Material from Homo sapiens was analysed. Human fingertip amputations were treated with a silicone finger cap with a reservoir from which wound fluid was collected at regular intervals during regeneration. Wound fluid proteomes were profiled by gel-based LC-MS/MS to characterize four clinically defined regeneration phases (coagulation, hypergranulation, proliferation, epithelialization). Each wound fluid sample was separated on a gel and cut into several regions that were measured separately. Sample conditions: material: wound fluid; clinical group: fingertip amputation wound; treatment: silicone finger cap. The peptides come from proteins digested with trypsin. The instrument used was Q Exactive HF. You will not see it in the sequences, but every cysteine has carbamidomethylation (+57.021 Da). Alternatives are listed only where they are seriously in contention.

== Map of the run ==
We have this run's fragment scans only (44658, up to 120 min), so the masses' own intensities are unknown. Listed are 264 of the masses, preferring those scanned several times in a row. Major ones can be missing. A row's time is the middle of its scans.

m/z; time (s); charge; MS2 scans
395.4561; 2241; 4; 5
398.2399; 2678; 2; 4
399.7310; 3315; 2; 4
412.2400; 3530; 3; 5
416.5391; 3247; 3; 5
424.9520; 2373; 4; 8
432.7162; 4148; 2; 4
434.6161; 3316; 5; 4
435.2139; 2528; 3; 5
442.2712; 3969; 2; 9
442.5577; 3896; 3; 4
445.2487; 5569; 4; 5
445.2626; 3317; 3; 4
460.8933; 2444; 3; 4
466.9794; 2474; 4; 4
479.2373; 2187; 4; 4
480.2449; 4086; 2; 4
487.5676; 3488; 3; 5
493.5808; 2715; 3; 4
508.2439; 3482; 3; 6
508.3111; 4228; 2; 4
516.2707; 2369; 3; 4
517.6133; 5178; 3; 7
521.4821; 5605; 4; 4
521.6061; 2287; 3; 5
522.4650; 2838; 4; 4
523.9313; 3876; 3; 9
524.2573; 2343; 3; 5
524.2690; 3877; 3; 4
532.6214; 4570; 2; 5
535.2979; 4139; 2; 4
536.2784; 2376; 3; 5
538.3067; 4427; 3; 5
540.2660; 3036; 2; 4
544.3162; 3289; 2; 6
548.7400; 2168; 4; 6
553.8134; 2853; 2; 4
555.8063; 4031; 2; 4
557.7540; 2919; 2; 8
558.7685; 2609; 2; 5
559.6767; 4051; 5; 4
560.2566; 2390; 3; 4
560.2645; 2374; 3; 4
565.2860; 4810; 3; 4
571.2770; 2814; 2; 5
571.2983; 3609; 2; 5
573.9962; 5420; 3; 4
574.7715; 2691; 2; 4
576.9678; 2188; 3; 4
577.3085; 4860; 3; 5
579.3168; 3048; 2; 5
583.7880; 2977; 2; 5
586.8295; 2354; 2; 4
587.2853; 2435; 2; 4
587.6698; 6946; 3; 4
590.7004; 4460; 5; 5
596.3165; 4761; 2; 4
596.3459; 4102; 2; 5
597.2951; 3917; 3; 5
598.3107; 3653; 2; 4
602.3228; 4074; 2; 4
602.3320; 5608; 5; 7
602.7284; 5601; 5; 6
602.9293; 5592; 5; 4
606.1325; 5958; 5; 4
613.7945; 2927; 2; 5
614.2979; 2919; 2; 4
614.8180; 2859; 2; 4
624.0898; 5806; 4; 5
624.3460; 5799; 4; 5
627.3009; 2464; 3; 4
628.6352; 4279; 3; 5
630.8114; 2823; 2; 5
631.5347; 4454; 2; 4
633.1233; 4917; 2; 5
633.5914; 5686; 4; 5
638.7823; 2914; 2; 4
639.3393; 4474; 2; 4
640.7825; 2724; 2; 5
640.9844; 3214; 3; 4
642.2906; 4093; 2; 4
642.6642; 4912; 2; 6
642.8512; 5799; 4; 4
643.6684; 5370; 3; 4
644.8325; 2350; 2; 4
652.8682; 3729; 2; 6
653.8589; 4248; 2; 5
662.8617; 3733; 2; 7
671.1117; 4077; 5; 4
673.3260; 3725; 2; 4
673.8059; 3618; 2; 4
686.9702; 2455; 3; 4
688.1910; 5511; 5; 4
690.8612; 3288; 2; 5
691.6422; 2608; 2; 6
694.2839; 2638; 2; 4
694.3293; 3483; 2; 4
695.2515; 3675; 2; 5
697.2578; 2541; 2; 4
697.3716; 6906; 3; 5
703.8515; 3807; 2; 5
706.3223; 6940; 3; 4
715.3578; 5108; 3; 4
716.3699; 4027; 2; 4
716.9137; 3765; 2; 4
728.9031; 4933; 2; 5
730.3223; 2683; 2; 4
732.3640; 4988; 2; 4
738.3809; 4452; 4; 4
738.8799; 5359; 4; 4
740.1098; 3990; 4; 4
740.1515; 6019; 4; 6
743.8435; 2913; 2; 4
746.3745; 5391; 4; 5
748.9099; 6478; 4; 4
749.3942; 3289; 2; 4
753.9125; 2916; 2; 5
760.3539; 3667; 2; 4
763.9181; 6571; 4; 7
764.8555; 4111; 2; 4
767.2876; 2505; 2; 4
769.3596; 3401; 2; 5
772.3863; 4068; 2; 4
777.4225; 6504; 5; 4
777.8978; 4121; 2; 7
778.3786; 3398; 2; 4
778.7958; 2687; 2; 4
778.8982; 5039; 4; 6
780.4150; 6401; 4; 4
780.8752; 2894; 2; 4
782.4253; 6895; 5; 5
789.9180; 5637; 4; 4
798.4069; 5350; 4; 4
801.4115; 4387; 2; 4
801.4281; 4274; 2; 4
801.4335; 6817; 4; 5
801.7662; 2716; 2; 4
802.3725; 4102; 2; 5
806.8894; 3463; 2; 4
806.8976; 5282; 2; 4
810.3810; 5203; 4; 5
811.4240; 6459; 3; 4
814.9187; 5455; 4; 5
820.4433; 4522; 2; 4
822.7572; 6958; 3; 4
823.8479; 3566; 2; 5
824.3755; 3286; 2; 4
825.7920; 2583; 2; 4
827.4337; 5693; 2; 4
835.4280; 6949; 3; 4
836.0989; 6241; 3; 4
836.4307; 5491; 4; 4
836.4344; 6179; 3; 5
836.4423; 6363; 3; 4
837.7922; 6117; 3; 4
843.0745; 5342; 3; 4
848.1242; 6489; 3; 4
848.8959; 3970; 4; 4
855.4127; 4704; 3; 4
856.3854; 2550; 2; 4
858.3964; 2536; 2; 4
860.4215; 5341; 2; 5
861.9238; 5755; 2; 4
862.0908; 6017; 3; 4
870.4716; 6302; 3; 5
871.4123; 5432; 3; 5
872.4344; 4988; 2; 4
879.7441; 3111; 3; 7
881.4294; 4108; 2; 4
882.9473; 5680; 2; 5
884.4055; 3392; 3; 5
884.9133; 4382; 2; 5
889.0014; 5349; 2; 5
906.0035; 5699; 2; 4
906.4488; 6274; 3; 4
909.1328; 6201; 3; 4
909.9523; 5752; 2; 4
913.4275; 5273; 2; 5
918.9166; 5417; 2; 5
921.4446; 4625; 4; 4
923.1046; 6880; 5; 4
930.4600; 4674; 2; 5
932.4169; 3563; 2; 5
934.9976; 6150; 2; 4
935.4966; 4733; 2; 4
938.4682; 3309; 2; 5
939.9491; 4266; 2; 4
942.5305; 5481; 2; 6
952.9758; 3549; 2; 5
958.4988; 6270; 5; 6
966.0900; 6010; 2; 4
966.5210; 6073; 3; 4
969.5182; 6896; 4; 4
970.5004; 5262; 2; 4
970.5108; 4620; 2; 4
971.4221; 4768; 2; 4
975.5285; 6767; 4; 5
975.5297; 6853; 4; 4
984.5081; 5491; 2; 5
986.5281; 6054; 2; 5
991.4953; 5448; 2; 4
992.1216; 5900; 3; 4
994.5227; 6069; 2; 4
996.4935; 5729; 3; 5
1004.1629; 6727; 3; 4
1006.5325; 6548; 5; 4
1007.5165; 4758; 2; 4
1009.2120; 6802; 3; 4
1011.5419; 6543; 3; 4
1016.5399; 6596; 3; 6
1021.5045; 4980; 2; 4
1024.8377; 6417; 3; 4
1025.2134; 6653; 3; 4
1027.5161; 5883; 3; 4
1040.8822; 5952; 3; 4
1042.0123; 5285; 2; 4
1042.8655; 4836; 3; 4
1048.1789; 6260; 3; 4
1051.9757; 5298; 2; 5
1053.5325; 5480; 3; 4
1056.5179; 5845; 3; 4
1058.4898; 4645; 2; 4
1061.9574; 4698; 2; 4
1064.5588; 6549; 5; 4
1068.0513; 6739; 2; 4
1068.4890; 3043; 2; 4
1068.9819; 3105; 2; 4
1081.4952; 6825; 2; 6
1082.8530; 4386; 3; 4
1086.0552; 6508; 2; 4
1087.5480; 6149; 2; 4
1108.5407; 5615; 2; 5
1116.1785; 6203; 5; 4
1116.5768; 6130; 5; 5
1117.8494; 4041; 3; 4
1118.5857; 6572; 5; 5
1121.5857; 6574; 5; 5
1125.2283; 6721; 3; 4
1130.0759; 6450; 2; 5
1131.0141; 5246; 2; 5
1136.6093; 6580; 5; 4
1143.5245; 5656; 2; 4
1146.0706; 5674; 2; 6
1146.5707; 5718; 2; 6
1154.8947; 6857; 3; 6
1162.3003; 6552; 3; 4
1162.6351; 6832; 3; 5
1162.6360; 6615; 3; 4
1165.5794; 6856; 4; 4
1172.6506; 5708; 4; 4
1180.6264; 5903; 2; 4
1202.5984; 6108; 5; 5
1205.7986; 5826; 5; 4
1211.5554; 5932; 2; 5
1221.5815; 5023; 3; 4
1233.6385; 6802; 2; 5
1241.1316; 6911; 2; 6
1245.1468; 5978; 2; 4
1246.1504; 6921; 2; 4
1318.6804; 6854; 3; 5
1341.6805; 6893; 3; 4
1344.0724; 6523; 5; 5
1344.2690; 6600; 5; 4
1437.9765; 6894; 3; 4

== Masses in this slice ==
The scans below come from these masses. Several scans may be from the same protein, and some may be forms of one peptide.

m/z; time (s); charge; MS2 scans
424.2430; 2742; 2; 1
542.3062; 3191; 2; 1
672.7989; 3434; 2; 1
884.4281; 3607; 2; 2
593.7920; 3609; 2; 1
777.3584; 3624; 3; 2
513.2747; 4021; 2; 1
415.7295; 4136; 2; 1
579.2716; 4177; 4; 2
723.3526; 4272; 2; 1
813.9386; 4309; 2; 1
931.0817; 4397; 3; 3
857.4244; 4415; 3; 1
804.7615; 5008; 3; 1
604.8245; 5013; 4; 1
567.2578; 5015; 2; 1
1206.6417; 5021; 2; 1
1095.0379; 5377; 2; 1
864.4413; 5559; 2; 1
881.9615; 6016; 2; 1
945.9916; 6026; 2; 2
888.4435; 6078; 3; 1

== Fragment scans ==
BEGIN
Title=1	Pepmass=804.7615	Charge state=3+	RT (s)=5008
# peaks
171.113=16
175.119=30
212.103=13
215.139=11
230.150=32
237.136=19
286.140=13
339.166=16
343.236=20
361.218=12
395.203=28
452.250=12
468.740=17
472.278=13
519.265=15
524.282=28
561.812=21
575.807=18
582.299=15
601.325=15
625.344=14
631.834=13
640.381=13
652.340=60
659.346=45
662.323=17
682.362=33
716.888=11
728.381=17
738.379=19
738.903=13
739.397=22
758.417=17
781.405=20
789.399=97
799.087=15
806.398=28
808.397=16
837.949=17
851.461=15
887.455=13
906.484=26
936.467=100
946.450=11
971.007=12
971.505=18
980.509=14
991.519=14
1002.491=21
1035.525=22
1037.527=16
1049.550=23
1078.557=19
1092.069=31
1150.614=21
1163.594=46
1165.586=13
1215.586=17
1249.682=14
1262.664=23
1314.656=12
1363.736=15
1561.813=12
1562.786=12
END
Labelled peaks: 175.119 (y1 +R), 361.218 (y3 +SV), 524.282 (y4 +Y), 652.340 (y5 +Q), 789.399 (y6 +H), 395.203 (y6(2+)), 936.467 (y7 +F), 468.740 (y7(2+)), 1049.550 (y8 +I), 1163.594 (y9 +N), 582.299 (y9(2+)), 1262.664 (y10 +V), 631.834 (y10(2+)), 716.888 (y12(2+) +GI), 1561.813 (y13 +E), 781.405 (y13(2+)), 837.949 (y14(2+) +L), 906.484 (y15(2+) +H), 971.007 (y16(2+) +E), 1035.525 (y17(2+) +E), 1092.069 (y18(2+) +L), 728.381 (y18(3+)), 230.150 (b2 +TK), 343.236 (b3 +L), 472.278 (b4 +E), 601.325 (b5 +E), 738.379 (b6 +H), 851.461 (b7 +L), 980.509 (b8 +E), 1037.527 (b9 +G), 519.265 (b9(2+)), 1150.614 (b10 +I), 575.807 (b10(2+)), 1249.682 (b11 +V), 625.344 (b11(2+)), 1363.736 (b12 +N), 682.362 (b12(2+)), 738.903 (b13(2+) +I), 799.087 (parent-17(3+)), 171.113 (internal GI), 971.505 (y16(2+) M+1)
Possible identities:
  TKLEEHLEGIVNIFHQYSVR: 0.99

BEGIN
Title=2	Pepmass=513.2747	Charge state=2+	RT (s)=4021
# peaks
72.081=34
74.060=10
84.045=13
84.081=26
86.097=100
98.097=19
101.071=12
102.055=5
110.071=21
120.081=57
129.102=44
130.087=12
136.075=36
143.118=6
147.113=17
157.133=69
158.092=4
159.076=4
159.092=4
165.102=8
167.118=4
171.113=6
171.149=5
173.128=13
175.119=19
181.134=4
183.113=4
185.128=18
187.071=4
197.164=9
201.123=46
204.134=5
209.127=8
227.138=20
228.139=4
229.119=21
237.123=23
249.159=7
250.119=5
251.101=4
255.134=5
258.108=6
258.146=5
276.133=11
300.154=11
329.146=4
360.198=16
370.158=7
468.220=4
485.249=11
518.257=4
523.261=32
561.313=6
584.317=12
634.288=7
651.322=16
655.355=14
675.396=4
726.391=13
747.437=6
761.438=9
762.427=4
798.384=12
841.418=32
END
Labelled peaks: 175.119 (y1 +R), 485.249 (y3 +FY), 584.317 (y4 +V), 655.355 (y5 +A), 726.391 (y6 +A), 841.418 (y7 +D), 185.128 (b2 +AI), 300.154 (b3 +D), 158.092 (y1-17), 468.220 (y3-17), 167.118 (b2-18), 157.133 (a2), 143.118 (internal AV-28), 159.076 (internal DA-28), 171.113 (internal AV), 187.071 (internal DA), 201.123 (internal ID-28), 229.119 (internal ID), 258.108 (internal DAA), 72.081 (Imm-V), 86.097 (Imm-L/I), 120.081 (Imm-F), 136.075 (Imm-Y)
Possible identities:
  AIDAAVFYR: 0.99

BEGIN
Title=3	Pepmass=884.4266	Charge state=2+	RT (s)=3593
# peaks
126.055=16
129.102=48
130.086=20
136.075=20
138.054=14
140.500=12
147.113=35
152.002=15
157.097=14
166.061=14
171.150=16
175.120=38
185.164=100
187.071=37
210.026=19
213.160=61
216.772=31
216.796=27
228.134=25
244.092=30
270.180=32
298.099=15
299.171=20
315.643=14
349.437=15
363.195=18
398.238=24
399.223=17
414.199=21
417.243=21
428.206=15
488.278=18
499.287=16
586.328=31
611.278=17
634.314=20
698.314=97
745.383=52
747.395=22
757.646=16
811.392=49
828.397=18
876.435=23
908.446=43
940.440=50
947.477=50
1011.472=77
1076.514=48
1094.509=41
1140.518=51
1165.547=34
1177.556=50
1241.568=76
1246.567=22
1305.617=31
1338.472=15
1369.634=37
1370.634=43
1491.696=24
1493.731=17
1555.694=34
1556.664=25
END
Labelled peaks: 175.120 (y1 +R), 363.195 (y3 +ST), 611.278 (y5 +M[+15.9949]T), 698.314 (y6 +S), 811.392 (y7 +I), 940.440 (y8 +E), 1011.472 (y9 +A), 1140.518 (y10 +E), 1241.568 (y11 +T), 1369.634 (y13 +GA), 1555.694 (y15 +GE), 213.160 (b2 +VL), 270.180 (b3 +G), 399.223 (b4 +E), 828.397 (b9), 634.314 (y6-64), 747.395 (y7-64), 876.435 (y8-64), 947.477 (y9-64), 1076.514 (y10-64), 1305.617 (y13-64), 1491.696 (y15-64), 185.164 (a2), 244.092 (internal GEG), 1370.634 (y13 M+1)
Possible identities:
  VLGEGATEAEISM[+15.9949]TSTR: 0.99

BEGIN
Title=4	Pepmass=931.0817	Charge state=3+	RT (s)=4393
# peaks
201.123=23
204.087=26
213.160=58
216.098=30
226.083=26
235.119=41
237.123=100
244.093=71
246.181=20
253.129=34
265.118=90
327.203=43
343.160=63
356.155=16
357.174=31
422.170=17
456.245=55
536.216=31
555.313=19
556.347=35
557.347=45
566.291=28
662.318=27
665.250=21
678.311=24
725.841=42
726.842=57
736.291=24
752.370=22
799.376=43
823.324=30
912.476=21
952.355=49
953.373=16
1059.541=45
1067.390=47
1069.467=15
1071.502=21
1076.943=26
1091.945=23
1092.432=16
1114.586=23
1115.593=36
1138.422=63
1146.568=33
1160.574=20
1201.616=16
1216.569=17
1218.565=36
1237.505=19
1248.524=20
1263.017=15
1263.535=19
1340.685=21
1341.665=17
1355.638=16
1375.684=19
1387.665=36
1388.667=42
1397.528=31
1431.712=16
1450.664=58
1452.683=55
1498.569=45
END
Labelled peaks: 246.181 (y2 +VK), 1092.432 (b9), 201.123 (a2)
Possible identities:
  DLSQTQCQMKEM[+15.9949]EQKYQN[+0.9840]EQVK at M+1: 0.15
  DAGSSSHGDDQPASREDTWSSRTPSR at M+2: 0.05
  DLSQTQCQMKEM[+15.9949]EQKYQNEQ[+0.9840]VK at M+1: 0.05
  DLSQTQCQMKEM[+15.9949]EQ[+0.9840]KYQNEQVK at M+1: 0.05
  something else: 0.70

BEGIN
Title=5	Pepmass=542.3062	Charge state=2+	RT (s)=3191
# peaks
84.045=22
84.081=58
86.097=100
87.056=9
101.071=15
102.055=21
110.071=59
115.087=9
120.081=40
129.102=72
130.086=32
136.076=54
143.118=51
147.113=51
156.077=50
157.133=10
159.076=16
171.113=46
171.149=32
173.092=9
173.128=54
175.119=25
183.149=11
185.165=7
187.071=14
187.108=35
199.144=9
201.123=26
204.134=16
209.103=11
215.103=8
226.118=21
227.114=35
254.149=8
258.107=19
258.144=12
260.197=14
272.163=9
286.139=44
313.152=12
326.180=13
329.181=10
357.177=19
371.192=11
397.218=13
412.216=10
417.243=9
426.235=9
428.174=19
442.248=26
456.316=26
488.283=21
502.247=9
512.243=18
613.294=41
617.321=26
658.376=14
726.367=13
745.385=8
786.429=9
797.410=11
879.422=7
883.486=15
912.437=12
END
Labelled peaks: 147.113 (y1 +K), 260.197 (y2 +L), 456.316 (y4 +PV), 658.376 (y6 +SD), 786.429 (y7 +Q), 883.486 (y8 +P), 442.248 (y8(2+)), 201.123 (b2 +SL), 426.235 (b4 +PQ), 129.102 (y1-18), 130.086 (y1-17), 173.128 (a2), 313.152 (internal PQS), 428.174 (internal PQSD), 84.045 (Imm-Q-17), 84.081 (Imm-K-17), 86.097 (Imm-L/I), 101.071 (Imm-Q)
Possible identities:
  SLPQSDPVLK: 0.99

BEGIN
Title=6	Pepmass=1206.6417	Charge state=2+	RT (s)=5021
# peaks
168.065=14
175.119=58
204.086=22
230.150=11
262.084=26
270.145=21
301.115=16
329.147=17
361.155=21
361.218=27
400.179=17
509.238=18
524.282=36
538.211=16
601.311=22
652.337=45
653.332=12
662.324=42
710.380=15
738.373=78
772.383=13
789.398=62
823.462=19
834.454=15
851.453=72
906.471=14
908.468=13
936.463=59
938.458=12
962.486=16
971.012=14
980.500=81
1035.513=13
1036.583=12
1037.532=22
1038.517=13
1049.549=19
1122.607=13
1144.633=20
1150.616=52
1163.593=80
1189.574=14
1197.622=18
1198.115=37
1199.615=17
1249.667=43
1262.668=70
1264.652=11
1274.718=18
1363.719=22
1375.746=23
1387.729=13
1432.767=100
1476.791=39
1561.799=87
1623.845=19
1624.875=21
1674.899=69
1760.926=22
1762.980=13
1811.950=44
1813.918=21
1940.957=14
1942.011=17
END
The same neutral mass as scan 1, at another charge and at about the same time. Shared peaks include scan 1's y7, y8, y9, y10, y13, y15(2+), y16(2+) and y17(2+).
Labelled peaks: 175.119 (y1 +R), 361.218 (y3 +SV), 524.282 (y4 +Y), 652.337 (y5 +Q), 789.398 (y6 +H), 936.463 (y7 +F), 1049.549 (y8 +I), 1163.593 (y9 +N), 1262.668 (y10 +V), 1375.746 (y11 +I), 1432.767 (y12 +G), 1561.799 (y13 +E), 1674.899 (y14 +L), 1811.950 (y15 +H), 906.471 (y15(2+)), 971.012 (y16(2+) +E), 1035.513 (y17(2+) +E), 230.150 (b2 +TK), 601.311 (b5 +LEE), 738.373 (b6 +H), 851.453 (b7 +L), 980.500 (b8 +E), 1037.532 (b9 +G), 1150.616 (b10 +I), 1249.667 (b11 +V), 1363.719 (b12 +N), 1476.791 (b13 +I), 1623.845 (b14 +F), 1760.926 (b15 +H), 772.383 (y6-17), 962.486 (b8-18), 710.380 (a6), 823.462 (a7), 1122.607 (a10), 1197.622 (parent-18(2+)), 1198.115 (parent-17(2+)), 509.238 (internal LEEH)
Possible identities:
  TKLEEHLEGIVNIFHQYSVR: 0.99

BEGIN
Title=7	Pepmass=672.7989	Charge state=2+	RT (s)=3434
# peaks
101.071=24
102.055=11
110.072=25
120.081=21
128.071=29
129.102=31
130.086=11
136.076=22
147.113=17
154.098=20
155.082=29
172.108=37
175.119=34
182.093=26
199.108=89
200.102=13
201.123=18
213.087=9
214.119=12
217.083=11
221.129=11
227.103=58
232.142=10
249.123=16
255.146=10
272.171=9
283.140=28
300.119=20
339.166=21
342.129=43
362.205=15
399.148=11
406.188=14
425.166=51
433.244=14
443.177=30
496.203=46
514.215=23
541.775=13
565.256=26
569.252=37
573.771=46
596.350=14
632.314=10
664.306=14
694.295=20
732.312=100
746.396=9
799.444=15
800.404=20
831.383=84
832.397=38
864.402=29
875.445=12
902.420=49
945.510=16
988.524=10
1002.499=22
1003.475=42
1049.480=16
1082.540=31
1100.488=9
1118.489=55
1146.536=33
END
Labelled peaks: 175.119 (y1 +R), 406.188 (y3 +CA), 569.252 (y4 +Y), 732.312 (y5 +Y), 831.383 (y6 +V), 902.420 (y7 +A), 1003.475 (y8 +T), 1118.489 (y9 +D), 227.103 (b2 +PE), 342.129 (b3 +D), 443.177 (b4 +T), 514.215 (b5 +A), 1100.488 (y9-18), 425.166 (b4-18), 496.203 (b5-18), 199.108 (a2), 217.083 (internal DT), 102.055 (Imm-E), 136.076 (Imm-Y)
Possible identities:
  PEDTAVYYCAR: 0.85
  something else: 0.15

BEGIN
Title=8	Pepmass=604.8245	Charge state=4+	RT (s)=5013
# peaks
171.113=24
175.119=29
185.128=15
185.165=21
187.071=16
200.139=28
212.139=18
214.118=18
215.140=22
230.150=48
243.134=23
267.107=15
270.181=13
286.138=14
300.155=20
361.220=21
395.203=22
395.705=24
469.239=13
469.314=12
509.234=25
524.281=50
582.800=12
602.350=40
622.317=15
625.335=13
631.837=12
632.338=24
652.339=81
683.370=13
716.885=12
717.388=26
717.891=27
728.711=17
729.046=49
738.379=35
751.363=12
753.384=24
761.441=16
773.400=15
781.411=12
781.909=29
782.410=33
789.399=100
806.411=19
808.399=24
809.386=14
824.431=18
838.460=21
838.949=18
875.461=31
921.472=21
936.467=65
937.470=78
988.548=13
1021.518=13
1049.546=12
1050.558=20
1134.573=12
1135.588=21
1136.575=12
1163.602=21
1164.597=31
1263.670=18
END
Labelled peaks: 395.203 (y3 +M[+15.9949]TK), 622.317 (y6 +GIG), 937.470 (y9 +VDT), 469.239 (y9(2+)), 1050.558 (y10 +I), 683.370 (y13(2+) +TLT), 1135.588 (b21(2+)), 230.150 (y2-18), 838.460 (b15-18(2+)), 838.949 (b15-17(2+)), 200.139 (a2)
Possible identities:
  NLIPNKQDQTLTIVDTGIGM[+15.9949]TK: 0.35
  something else: 0.65

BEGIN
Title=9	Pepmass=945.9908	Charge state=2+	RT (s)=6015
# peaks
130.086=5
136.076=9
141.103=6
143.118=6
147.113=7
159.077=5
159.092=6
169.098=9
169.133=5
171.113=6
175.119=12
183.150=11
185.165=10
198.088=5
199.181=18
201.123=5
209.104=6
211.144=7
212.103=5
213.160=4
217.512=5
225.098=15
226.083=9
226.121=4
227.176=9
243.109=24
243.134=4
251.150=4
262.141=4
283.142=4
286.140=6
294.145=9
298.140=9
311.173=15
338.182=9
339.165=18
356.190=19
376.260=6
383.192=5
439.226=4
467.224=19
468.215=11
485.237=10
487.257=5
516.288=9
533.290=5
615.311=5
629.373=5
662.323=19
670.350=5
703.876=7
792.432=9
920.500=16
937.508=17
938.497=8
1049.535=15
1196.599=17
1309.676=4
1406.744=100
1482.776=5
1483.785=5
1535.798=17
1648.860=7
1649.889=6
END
Labelled peaks: 175.119 (y1 +R), 516.288 (y4 +NNL), 629.373 (y5 +I), 792.432 (y6 +Y), 920.500 (y7 +Q), 1049.535 (y8 +E), 1196.599 (y9 +F), 1309.676 (y10 +L), 1406.744 (y11 +P), 703.876 (y11(2+)), 1535.798 (y12 +E), 1648.860 (y13 +L), 243.109 (b2 +QN), 356.190 (b3 +L), 485.237 (b4 +E), 225.098 (b2-18), 226.083 (b2-17), 338.182 (b3-18), 339.165 (b3-17), 467.224 (b4-18), 468.215 (b4-17), 183.150 (internal PL-28), 211.144 (internal PL), 243.134 (internal LE), 487.257 (internal EPLF), 615.311 (internal PLFEQ), 136.076 (Imm-Y)
Possible identities:
  QNLEPLFEQYINNLR: 0.99

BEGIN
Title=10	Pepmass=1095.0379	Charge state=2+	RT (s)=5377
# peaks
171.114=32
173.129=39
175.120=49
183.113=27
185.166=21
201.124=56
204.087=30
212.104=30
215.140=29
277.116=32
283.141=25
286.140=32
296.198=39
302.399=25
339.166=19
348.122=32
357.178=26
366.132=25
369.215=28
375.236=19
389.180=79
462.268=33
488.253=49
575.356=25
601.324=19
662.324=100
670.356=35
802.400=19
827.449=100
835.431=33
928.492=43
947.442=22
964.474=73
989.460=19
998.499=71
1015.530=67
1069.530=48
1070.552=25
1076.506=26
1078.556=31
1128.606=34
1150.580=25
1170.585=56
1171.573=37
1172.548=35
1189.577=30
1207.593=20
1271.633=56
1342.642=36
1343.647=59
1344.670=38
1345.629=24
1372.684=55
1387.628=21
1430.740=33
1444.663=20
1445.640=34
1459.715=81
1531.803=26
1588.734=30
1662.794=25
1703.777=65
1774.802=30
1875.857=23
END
Labelled peaks: no ion series assigned
Possible identities: unidentified

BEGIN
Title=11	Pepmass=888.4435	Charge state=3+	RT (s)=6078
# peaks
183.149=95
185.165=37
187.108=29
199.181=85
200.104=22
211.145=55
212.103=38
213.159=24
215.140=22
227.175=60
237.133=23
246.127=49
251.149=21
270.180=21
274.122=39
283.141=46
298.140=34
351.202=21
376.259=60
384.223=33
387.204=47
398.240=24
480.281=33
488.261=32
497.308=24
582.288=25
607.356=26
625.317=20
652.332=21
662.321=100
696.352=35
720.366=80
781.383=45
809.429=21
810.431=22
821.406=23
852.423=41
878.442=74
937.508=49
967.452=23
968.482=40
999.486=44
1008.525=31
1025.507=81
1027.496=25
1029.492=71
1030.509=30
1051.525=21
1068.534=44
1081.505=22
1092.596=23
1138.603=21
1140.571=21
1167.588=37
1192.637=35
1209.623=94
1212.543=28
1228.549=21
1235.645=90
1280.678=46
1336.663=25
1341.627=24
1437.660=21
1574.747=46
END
Labelled peaks: 852.423 (y8), 999.486 (y9 +F), 1209.623 (y11 +PI), 200.104 (b2 +QA), 652.332 (b7), 781.383 (b8 +E), 967.452 (b9 +W), 1228.549 (b12 +M[+15.9949]GG), 1341.627 (b13 +I), 1437.660 (b14-17)
Possible identities:
  QAPGQGLEWM[+15.9949]GGIIPIFGTANYAQK: 0.90

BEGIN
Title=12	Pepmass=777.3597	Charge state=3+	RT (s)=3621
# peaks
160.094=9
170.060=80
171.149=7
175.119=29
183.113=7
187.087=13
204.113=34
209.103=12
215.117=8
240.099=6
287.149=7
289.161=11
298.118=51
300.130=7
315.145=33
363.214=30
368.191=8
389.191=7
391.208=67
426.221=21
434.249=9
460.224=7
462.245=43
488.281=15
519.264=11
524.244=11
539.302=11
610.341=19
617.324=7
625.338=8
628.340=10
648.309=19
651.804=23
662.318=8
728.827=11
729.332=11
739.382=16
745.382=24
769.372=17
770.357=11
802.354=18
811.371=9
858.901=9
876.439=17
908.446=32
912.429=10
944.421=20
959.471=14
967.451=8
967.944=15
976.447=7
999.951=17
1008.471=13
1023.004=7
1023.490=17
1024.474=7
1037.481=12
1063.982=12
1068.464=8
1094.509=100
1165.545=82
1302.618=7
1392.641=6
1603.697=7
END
Labelled peaks: 175.119 (y1 +R), 289.161 (y2 +N), 426.221 (y3 +H), 539.302 (y4 +L), 610.341 (y5 +A), 739.382 (y6 +E), 876.439 (y7 +H), 1023.490 (y8 +M[+15.9949]), 728.827 (y12(2+)), 1603.697 (y13 +F), 802.354 (y13(2+)), 858.901 (y14(2+) +I), 944.421 (y16(2+) +GN), 1008.471 (y17(2+) +Q), 315.145 (b2 +WQ), 1392.641 (y12-64), 770.357 (y13-64(2+)), 912.429 (y16-64(2+)), 999.951 (y17-17(2+)), 1063.982 (y18-17(2+)), 298.118 (b2-17), 287.149 (a2), 300.130 (internal QGN), 729.332 (y12(2+) M+1)
Possible identities:
  WQQGNIFSCSVM[+15.9949]HEALHNR: 0.99

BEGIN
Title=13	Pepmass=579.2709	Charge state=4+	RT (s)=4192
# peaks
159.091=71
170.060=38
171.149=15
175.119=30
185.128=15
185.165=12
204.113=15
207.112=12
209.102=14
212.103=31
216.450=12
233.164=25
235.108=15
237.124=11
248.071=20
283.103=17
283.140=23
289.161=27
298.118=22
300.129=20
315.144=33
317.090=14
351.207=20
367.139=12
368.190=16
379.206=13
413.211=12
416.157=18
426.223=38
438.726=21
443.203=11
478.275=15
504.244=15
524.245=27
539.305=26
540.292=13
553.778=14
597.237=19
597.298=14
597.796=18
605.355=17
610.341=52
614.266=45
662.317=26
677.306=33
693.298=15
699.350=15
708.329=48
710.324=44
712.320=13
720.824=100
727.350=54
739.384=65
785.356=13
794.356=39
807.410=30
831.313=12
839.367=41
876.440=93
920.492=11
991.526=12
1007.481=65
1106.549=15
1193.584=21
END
Relative to scan 12, the neutral mass is about 16.00 Da lighter. The peaks in common include scan 12's b2, y1, y2, y3, y4, y5, y6 and y7. Shifted by that mass, divided by the ion's charge: that scan's y8 to 1007.481, y12(2+) to 720.824, y13(2+) to 794.356.
Labelled peaks: 175.119 (y1 +R), 289.161 (y2 +N), 426.223 (y3 +H), 539.305 (y4 +L), 610.341 (y5 +A), 739.384 (y6 +E), 876.440 (y7 +H), 438.726 (y7(2+)), 1007.481 (y8 +M), 504.244 (y8(2+)), 1106.549 (y9 +V), 553.778 (y9(2+)), 1193.584 (y10 +S), 597.298 (y10(2+)), 677.306 (y11(2+) +C), 720.824 (y12(2+) +S), 794.356 (y13(2+) +F), 315.144 (b2 +WQ), 443.203 (b3 +Q), 614.266 (b5 +GN), 727.350 (b6 +I), 785.356 (y13-18(2+)), 298.118 (b2-17), 597.237 (b5-17), 710.324 (b6-17), 185.128 (internal AL), 207.112 (internal FS-28), 235.108 (internal FS), 248.071 (internal SC), 300.129 (internal QGN), 413.211 (internal QGNI), 159.091 (Imm-W), 597.796 (y10(2+) M+1)
Possible identities:
  WQQGNIFSCSVMHEALHNR: 0.99

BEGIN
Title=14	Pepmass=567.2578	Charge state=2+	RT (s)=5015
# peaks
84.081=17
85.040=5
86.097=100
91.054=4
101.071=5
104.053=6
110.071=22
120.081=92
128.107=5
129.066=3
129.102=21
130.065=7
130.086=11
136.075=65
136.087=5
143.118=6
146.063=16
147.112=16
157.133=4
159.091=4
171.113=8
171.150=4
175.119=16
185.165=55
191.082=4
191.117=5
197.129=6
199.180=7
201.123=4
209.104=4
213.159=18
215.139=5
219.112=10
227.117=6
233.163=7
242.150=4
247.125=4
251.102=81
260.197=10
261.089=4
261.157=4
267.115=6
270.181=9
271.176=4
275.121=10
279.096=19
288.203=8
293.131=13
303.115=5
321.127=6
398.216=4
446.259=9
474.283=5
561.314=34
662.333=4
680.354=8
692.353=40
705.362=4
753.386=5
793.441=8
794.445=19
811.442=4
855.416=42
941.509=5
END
Labelled peaks: 175.119 (y1 +R), 288.203 (y2 +I), 474.283 (y3 +W), 561.314 (y4 +S), 692.353 (y5 +M), 855.416 (y6 +Y), 279.096 (b2 +DY), 271.176 (y2-17), 261.089 (b2-18), 251.102 (a2), 86.097 (Imm-L/I), 104.053 (Imm-M), 136.075 (Imm-Y), 159.091 (Imm-W)
Possible identities:
  DYYMSWIR: 0.99

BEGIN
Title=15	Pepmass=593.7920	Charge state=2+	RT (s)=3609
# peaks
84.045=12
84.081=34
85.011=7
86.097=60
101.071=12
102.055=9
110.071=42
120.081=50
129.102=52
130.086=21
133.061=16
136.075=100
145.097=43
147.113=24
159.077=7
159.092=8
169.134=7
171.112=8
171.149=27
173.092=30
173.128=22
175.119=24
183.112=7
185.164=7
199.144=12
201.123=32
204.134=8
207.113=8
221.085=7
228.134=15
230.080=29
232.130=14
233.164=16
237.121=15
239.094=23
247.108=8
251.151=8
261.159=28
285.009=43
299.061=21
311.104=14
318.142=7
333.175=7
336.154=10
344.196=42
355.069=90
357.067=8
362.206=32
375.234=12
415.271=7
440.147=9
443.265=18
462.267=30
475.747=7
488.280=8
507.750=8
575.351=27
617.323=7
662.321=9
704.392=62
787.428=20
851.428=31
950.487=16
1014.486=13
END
Labelled peaks: 175.119 (y1 +R), 375.234 (y3 +SL), 462.267 (y4 +S), 575.351 (y5 +L), 704.392 (y6 +E), 851.428 (y7 +M[+15.9949]), 1014.486 (y8 +Y), 507.750 (y8(2+)), 173.092 (b2 +TA), 336.154 (b3 +Y), 787.428 (y7-64), 950.487 (y8-64), 475.747 (y8-64(2+)), 318.142 (b3-18), 145.097 (a2), 440.147 (internal YM[+15.9949]E), 84.045 (Imm-E-18), 86.097 (Imm-L/I), 102.055 (Imm-E), 136.075 (Imm-Y)
Possible identities:
  TAYM[+15.9949]ELSSLR: 0.99

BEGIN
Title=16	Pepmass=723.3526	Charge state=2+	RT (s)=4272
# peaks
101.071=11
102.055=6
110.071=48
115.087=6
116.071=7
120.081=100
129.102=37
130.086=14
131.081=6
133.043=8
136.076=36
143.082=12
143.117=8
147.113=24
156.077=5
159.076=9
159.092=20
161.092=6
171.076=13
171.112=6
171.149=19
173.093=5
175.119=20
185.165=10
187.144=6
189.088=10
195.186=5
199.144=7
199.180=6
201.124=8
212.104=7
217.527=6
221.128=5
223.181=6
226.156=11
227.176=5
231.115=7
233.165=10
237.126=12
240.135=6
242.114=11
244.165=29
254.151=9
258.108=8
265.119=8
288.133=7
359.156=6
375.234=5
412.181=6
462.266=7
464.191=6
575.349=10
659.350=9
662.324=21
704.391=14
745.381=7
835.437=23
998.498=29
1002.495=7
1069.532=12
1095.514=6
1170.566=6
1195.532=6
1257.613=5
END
Against scan 15, this peptide measures about 259.12 Da heavier. Recurring here: that scan's y1, y3, y4, y5 and y6.
Labelled peaks: 175.119 (y1 +R), 375.234 (y3 +SL), 462.266 (y4 +S), 575.349 (y5 +L), 704.391 (y6 +E), 835.437 (y7 +M), 998.498 (y8 +Y), 1069.532 (y9 +A), 1170.566 (y10 +T), 1257.613 (y11 +S), 189.088 (b2 +ST), 171.076 (b2-18), 258.108 (b3-18), 359.156 (b4-18), 161.092 (a2), 102.055 (Imm-E), 136.076 (Imm-Y)
Possible identities:
  STSTAYMELSSLR: 0.99

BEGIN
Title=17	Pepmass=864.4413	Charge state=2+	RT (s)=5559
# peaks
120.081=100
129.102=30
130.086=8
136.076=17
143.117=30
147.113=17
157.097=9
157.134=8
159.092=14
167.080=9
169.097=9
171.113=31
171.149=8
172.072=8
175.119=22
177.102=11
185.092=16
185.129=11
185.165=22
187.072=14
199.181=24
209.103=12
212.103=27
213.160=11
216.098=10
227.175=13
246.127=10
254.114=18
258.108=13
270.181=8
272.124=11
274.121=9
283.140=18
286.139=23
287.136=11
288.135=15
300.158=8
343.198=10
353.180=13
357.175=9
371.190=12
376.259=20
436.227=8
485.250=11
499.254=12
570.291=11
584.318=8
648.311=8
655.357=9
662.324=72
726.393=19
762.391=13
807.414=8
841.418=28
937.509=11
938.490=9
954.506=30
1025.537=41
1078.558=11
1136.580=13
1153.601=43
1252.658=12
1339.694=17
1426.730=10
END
Against scan 2, the neutral mass is about 702.33 Da heavier. The peaks in common include scan 2's y1, y3, y4, y5, y6 and y7.
Labelled peaks: 175.119 (y1 +R), 485.250 (y3 +FY), 584.318 (y4 +V), 655.357 (y5 +A), 726.393 (y6 +A), 841.418 (y7 +D), 954.506 (y8 +I), 1025.537 (y9 +A), 1153.601 (y10 +Q), 1252.658 (y11 +V), 1339.694 (y12 +S), 1426.730 (y13 +S), 762.391 (y14(2+) +P), 1136.580 (y10-17), 177.102 (a2), 254.114 (internal PSS-18), 258.108 (internal DAA), 272.124 (internal PSS), 300.158 (internal AID), 357.175 (internal DAAV), 371.190 (internal PSSV), 499.254 (internal PSSVQ), 570.291 (internal PSSVQA), 120.081 (Imm-F), 136.076 (Imm-Y)
Possible identities:
  GFPSSVQAIDAAVFYR: 0.99

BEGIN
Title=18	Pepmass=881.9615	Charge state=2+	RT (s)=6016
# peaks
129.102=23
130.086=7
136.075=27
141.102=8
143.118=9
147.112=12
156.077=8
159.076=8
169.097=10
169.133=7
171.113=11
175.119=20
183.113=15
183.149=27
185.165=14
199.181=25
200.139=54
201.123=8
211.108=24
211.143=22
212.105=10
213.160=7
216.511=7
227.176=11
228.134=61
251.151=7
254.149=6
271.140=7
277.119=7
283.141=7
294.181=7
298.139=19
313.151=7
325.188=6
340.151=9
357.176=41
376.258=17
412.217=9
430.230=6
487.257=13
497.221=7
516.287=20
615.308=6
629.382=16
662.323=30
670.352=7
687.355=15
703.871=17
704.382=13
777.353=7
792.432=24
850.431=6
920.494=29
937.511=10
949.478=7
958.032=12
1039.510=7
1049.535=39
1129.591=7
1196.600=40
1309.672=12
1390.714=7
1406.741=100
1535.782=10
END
Compared with scan 9, the neutral mass is about 128.06 Da lighter. The peaks in common include scan 9's y6, y7, y8, y9, y10, y11, y11(2+) and y12. Shifted by that mass: scan 9's b3 to 228.134 (b2 here), b4 to 357.176 (b3 here).
Labelled peaks: 175.119 (y1 +R), 516.287 (y4 +NNL), 792.432 (y6 +YI), 920.494 (y7 +Q), 1049.535 (y8 +E), 1196.600 (y9 +F), 1309.672 (y10 +L), 1406.741 (y11 +P), 703.871 (y11(2+)), 1535.782 (y12 +E), 228.134 (b2 +NL), 357.176 (b3 +E), 211.108 (b2-17), 340.151 (b3-17), 200.139 (a2), 183.149 (internal PL-28), 211.143 (internal PL), 277.119 (internal FE), 487.257 (internal EPLF), 615.308 (internal PLFEQ), 136.075 (Imm-Y)
Possible identities:
  NLEPLFEQYINNLR: 0.99

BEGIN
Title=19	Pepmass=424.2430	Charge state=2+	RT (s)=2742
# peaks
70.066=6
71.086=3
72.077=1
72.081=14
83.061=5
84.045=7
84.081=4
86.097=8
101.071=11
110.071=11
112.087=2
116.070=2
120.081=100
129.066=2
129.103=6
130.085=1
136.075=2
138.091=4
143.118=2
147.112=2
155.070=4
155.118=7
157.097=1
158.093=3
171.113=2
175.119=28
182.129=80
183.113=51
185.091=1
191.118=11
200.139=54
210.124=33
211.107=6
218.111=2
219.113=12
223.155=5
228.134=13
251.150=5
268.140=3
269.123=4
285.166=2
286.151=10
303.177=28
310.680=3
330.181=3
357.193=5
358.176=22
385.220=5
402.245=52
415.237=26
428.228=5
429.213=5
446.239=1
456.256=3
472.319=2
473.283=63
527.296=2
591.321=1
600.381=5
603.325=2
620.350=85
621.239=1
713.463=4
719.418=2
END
Labelled peaks: 175.119 (y1 +R), 303.177 (y2 +Q), 402.245 (y3 +V), 473.283 (y4 +A), 620.350 (y5 +F), 310.680 (y5(2+)), 719.418 (y6 +V), 228.134 (b2 +QV), 446.239 (b4 +FA), 158.093 (y1-17), 285.166 (y2-18), 286.151 (y2-17), 385.220 (y3-17), 456.256 (y4-17), 603.325 (y5-17), 210.124 (b2-18), 211.107 (b2-17), 357.193 (b3-18), 358.176 (b3-17), 428.228 (b4-18), 429.213 (b4-17), 527.296 (b5-18), 101.071 (a1), 200.139 (a2), 415.237 (parent-18(2+)), 143.118 (internal AV-28), 171.113 (internal AV), 191.118 (internal FA-28), 219.113 (internal FA), 72.081 (Imm-V), 84.045 (Imm-Q-17), 112.087 (Imm-R-17), 120.081 (Imm-F)
Possible identities:
  QVFAVQR: 0.99

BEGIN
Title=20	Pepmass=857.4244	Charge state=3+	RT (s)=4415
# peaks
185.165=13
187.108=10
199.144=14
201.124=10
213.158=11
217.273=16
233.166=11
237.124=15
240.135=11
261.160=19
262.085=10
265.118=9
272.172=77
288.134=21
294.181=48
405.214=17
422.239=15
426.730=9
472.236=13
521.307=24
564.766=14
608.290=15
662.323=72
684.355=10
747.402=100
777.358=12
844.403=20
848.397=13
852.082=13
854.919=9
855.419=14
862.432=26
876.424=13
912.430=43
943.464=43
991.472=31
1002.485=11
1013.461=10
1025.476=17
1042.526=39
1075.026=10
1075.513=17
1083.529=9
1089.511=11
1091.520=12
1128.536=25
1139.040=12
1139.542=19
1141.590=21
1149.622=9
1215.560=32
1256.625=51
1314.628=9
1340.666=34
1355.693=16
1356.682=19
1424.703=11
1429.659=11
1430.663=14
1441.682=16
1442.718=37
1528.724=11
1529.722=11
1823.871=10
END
Labelled peaks: 294.181 (y2 +FK), 422.239 (y3 +Q), 521.307 (y4 +V), 261.160 (y4(2+)), 747.402 (y6 +PE), 862.432 (y7 +D), 991.472 (y8 +E), 1128.536 (y9 +H), 564.766 (y9(2+)), 1215.560 (y10 +S), 608.290 (y10(2+)), 1314.628 (y11 +V), 1429.659 (y12 +D), 1528.724 (y13 +V), 684.355 (b6), 844.403 (b7 +C), 943.464 (b8 +V), 472.236 (b8(2+)), 1042.526 (b9 +V), 1141.590 (b10 +V), 1256.625 (b11 +D), 1355.693 (b12 +V), 1442.718 (b13 +S), 854.919 (b15(2+) +HE), 1823.871 (b16 +D), 912.430 (b16(2+)), 1025.476 (b18(2+) +PE), 1075.026 (b19(2+) +V), 1139.040 (b20(2+) +Q), 405.214 (y3-17), 855.419 (y15-17(2+)), 1424.703 (b13-18), 187.108 (internal VS), 199.144 (internal VV), 201.124 (internal VT), 262.085 (internal TC), 1139.542 (b20(2+) M+1), 1430.663 (y12 M+1), 1529.722 (y13 M+1)
Possible identities:
  RTPEVTCVVVDVSHEDPEVQFK: 0.99

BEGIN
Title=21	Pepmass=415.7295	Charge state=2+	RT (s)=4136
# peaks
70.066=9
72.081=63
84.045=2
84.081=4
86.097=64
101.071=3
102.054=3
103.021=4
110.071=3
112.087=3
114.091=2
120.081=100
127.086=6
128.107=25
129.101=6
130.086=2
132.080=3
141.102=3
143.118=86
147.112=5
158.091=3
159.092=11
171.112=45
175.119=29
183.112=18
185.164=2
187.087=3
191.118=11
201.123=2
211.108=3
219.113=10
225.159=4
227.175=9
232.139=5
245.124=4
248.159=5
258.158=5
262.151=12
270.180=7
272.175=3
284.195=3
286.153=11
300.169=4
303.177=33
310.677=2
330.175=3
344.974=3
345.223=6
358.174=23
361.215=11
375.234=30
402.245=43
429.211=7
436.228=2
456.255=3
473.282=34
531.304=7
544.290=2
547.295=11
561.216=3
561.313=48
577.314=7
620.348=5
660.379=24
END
Against scan 19, this peptide measures about 17.03 Da lighter. The peaks in common include scan 19's y1, y2, y3, y4, y5 and y5(2+). Shifted by that mass: scan 19's b2 to 211.108, b4 to 429.211.
Labelled peaks: 175.119 (y1 +R), 303.177 (y2 +Q), 402.245 (y3 +V), 473.282 (y4 +A), 620.348 (y5 +F), 310.677 (y5(2+)), 211.108 (b2 +[-17.0265]-QV), 358.174 (b3 +F), 429.211 (b4 +A), 158.091 (y1-17), 286.153 (y2-17), 456.255 (y4-17), 84.045 (a1), 183.112 (a2), 143.118 (internal AV-28), 171.112 (internal AV), 191.118 (internal FA-28), 219.113 (internal FA), 72.081 (Imm-V), 101.071 (Imm-Q), 112.087 (Imm-R-17), 120.081 (Imm-F)
Possible identities:
  [-17.0265]-QVFAVQR: 0.98

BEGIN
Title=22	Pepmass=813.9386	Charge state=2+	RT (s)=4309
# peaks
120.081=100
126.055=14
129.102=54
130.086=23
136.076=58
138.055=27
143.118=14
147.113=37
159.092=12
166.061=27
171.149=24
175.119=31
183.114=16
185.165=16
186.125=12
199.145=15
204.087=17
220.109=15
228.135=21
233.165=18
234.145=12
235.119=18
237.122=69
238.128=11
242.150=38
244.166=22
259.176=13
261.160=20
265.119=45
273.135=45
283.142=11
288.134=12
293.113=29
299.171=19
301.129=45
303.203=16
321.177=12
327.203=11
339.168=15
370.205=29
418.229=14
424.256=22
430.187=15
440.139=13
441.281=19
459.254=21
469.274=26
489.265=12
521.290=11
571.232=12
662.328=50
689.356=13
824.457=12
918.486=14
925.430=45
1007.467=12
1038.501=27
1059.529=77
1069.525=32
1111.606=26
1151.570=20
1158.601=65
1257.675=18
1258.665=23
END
Labelled peaks: 147.113 (y1 +K), 244.166 (y2 +P), 459.254 (y4 +TN), 1059.529 (y10), 1158.601 (y11 +V), 1257.675 (y12 +V), 242.150 (b3 +AGI), 370.205 (b4 +Q), 469.274 (b5 +V), 129.102 (y1-18), 130.086 (y1-17), 441.281 (a5), 299.171 (internal GIQ), 327.203 (internal QVV)
Possible identities:
  AGIQVVGDDLTVTNPK: 0.90

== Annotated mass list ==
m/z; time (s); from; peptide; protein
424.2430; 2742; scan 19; QVFAVQR; ELANE
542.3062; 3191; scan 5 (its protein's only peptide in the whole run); SLPQSDPVLK; GLOD4 (rests on one peptide)
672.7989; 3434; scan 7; PEDTAVYYCAR; -
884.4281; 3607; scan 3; VLGEGATEAEISM[+15.9949]TSTR; AMBP
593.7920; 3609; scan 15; TAYM[+15.9949]ELSSLR; IGHV1-69D (or a close relative)
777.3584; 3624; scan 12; WQQGNIFSCSVM[+15.9949]HEALHNR; IGHG3
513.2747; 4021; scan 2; AIDAAVFYR; MMP8
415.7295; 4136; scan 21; [-17.0265]-QVFAVQR; ELANE
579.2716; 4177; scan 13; WQQGNIFSCSVMHEALHNR; IGHG3
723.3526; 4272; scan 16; STSTAYMELSSLR; IGHV1-69D (or a close relative)
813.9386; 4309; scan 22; AGIQVVGDDLTVTNPK; ENO1
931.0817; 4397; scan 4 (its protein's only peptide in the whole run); DLSQTQCQMKEM[+15.9949]EQKYQN[+0.9840]EQVK at M+1 (only a guess); ANKRD26, if the peptide is right (rests on one peptide)
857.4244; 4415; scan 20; RTPEVTCVVVDVSHEDPEVQFK; IGHG3
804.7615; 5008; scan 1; TKLEEHLEGIVNIFHQYSVR; S100A12
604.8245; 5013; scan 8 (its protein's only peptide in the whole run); NLIPNKQDQTLTIVDTGIGM[+15.9949]TK (only a guess); HSP90AA2P, if the peptide is right (rests on one peptide)
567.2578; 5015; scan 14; DYYMSWIR; IGHV3-11
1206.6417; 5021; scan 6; TKLEEHLEGIVNIFHQYSVR; S100A12
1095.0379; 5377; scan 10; unknown; -
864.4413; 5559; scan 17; GFPSSVQAIDAAVFYR; MMP8
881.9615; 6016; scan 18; NLEPLFEQYINNLR; KRT6A (or a close relative)
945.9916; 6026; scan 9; QNLEPLFEQYINNLR; KRT6A (or a close relative)
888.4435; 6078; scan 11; QAPGQGLEWM[+15.9949]GGIIPIFGTANYAQK; IGHV1-69D (or a close relative)

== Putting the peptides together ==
- Scans 2 and 17: 2 peptides of Neutrophil collagenase (MMP8, P22894). These scans cover residues 369-384 of its 467 residues.
- Scans 9 and 18: 2 peptides of Keratin, type II cytoskeletal 6A (KRT6A, P02538). These scans cover residues 208-222 of its 564 residues. Each could also come from a close relative.
- Scans 11, 15 and 16: 3 peptides of Immunoglobulin heavy variable 1-69D (IGHV1-69D, A0A0B4J2H0). These scans cover residues 58-82 and 94-106 of its 117 residues. Each could also come from a close relative.
- Scans 12, 13 and 20: 2 peptides of Immunoglobulin heavy constant gamma 3 (IGHG3, P01860). These scans cover residues 185-206 and 347-365 of its 446 residues.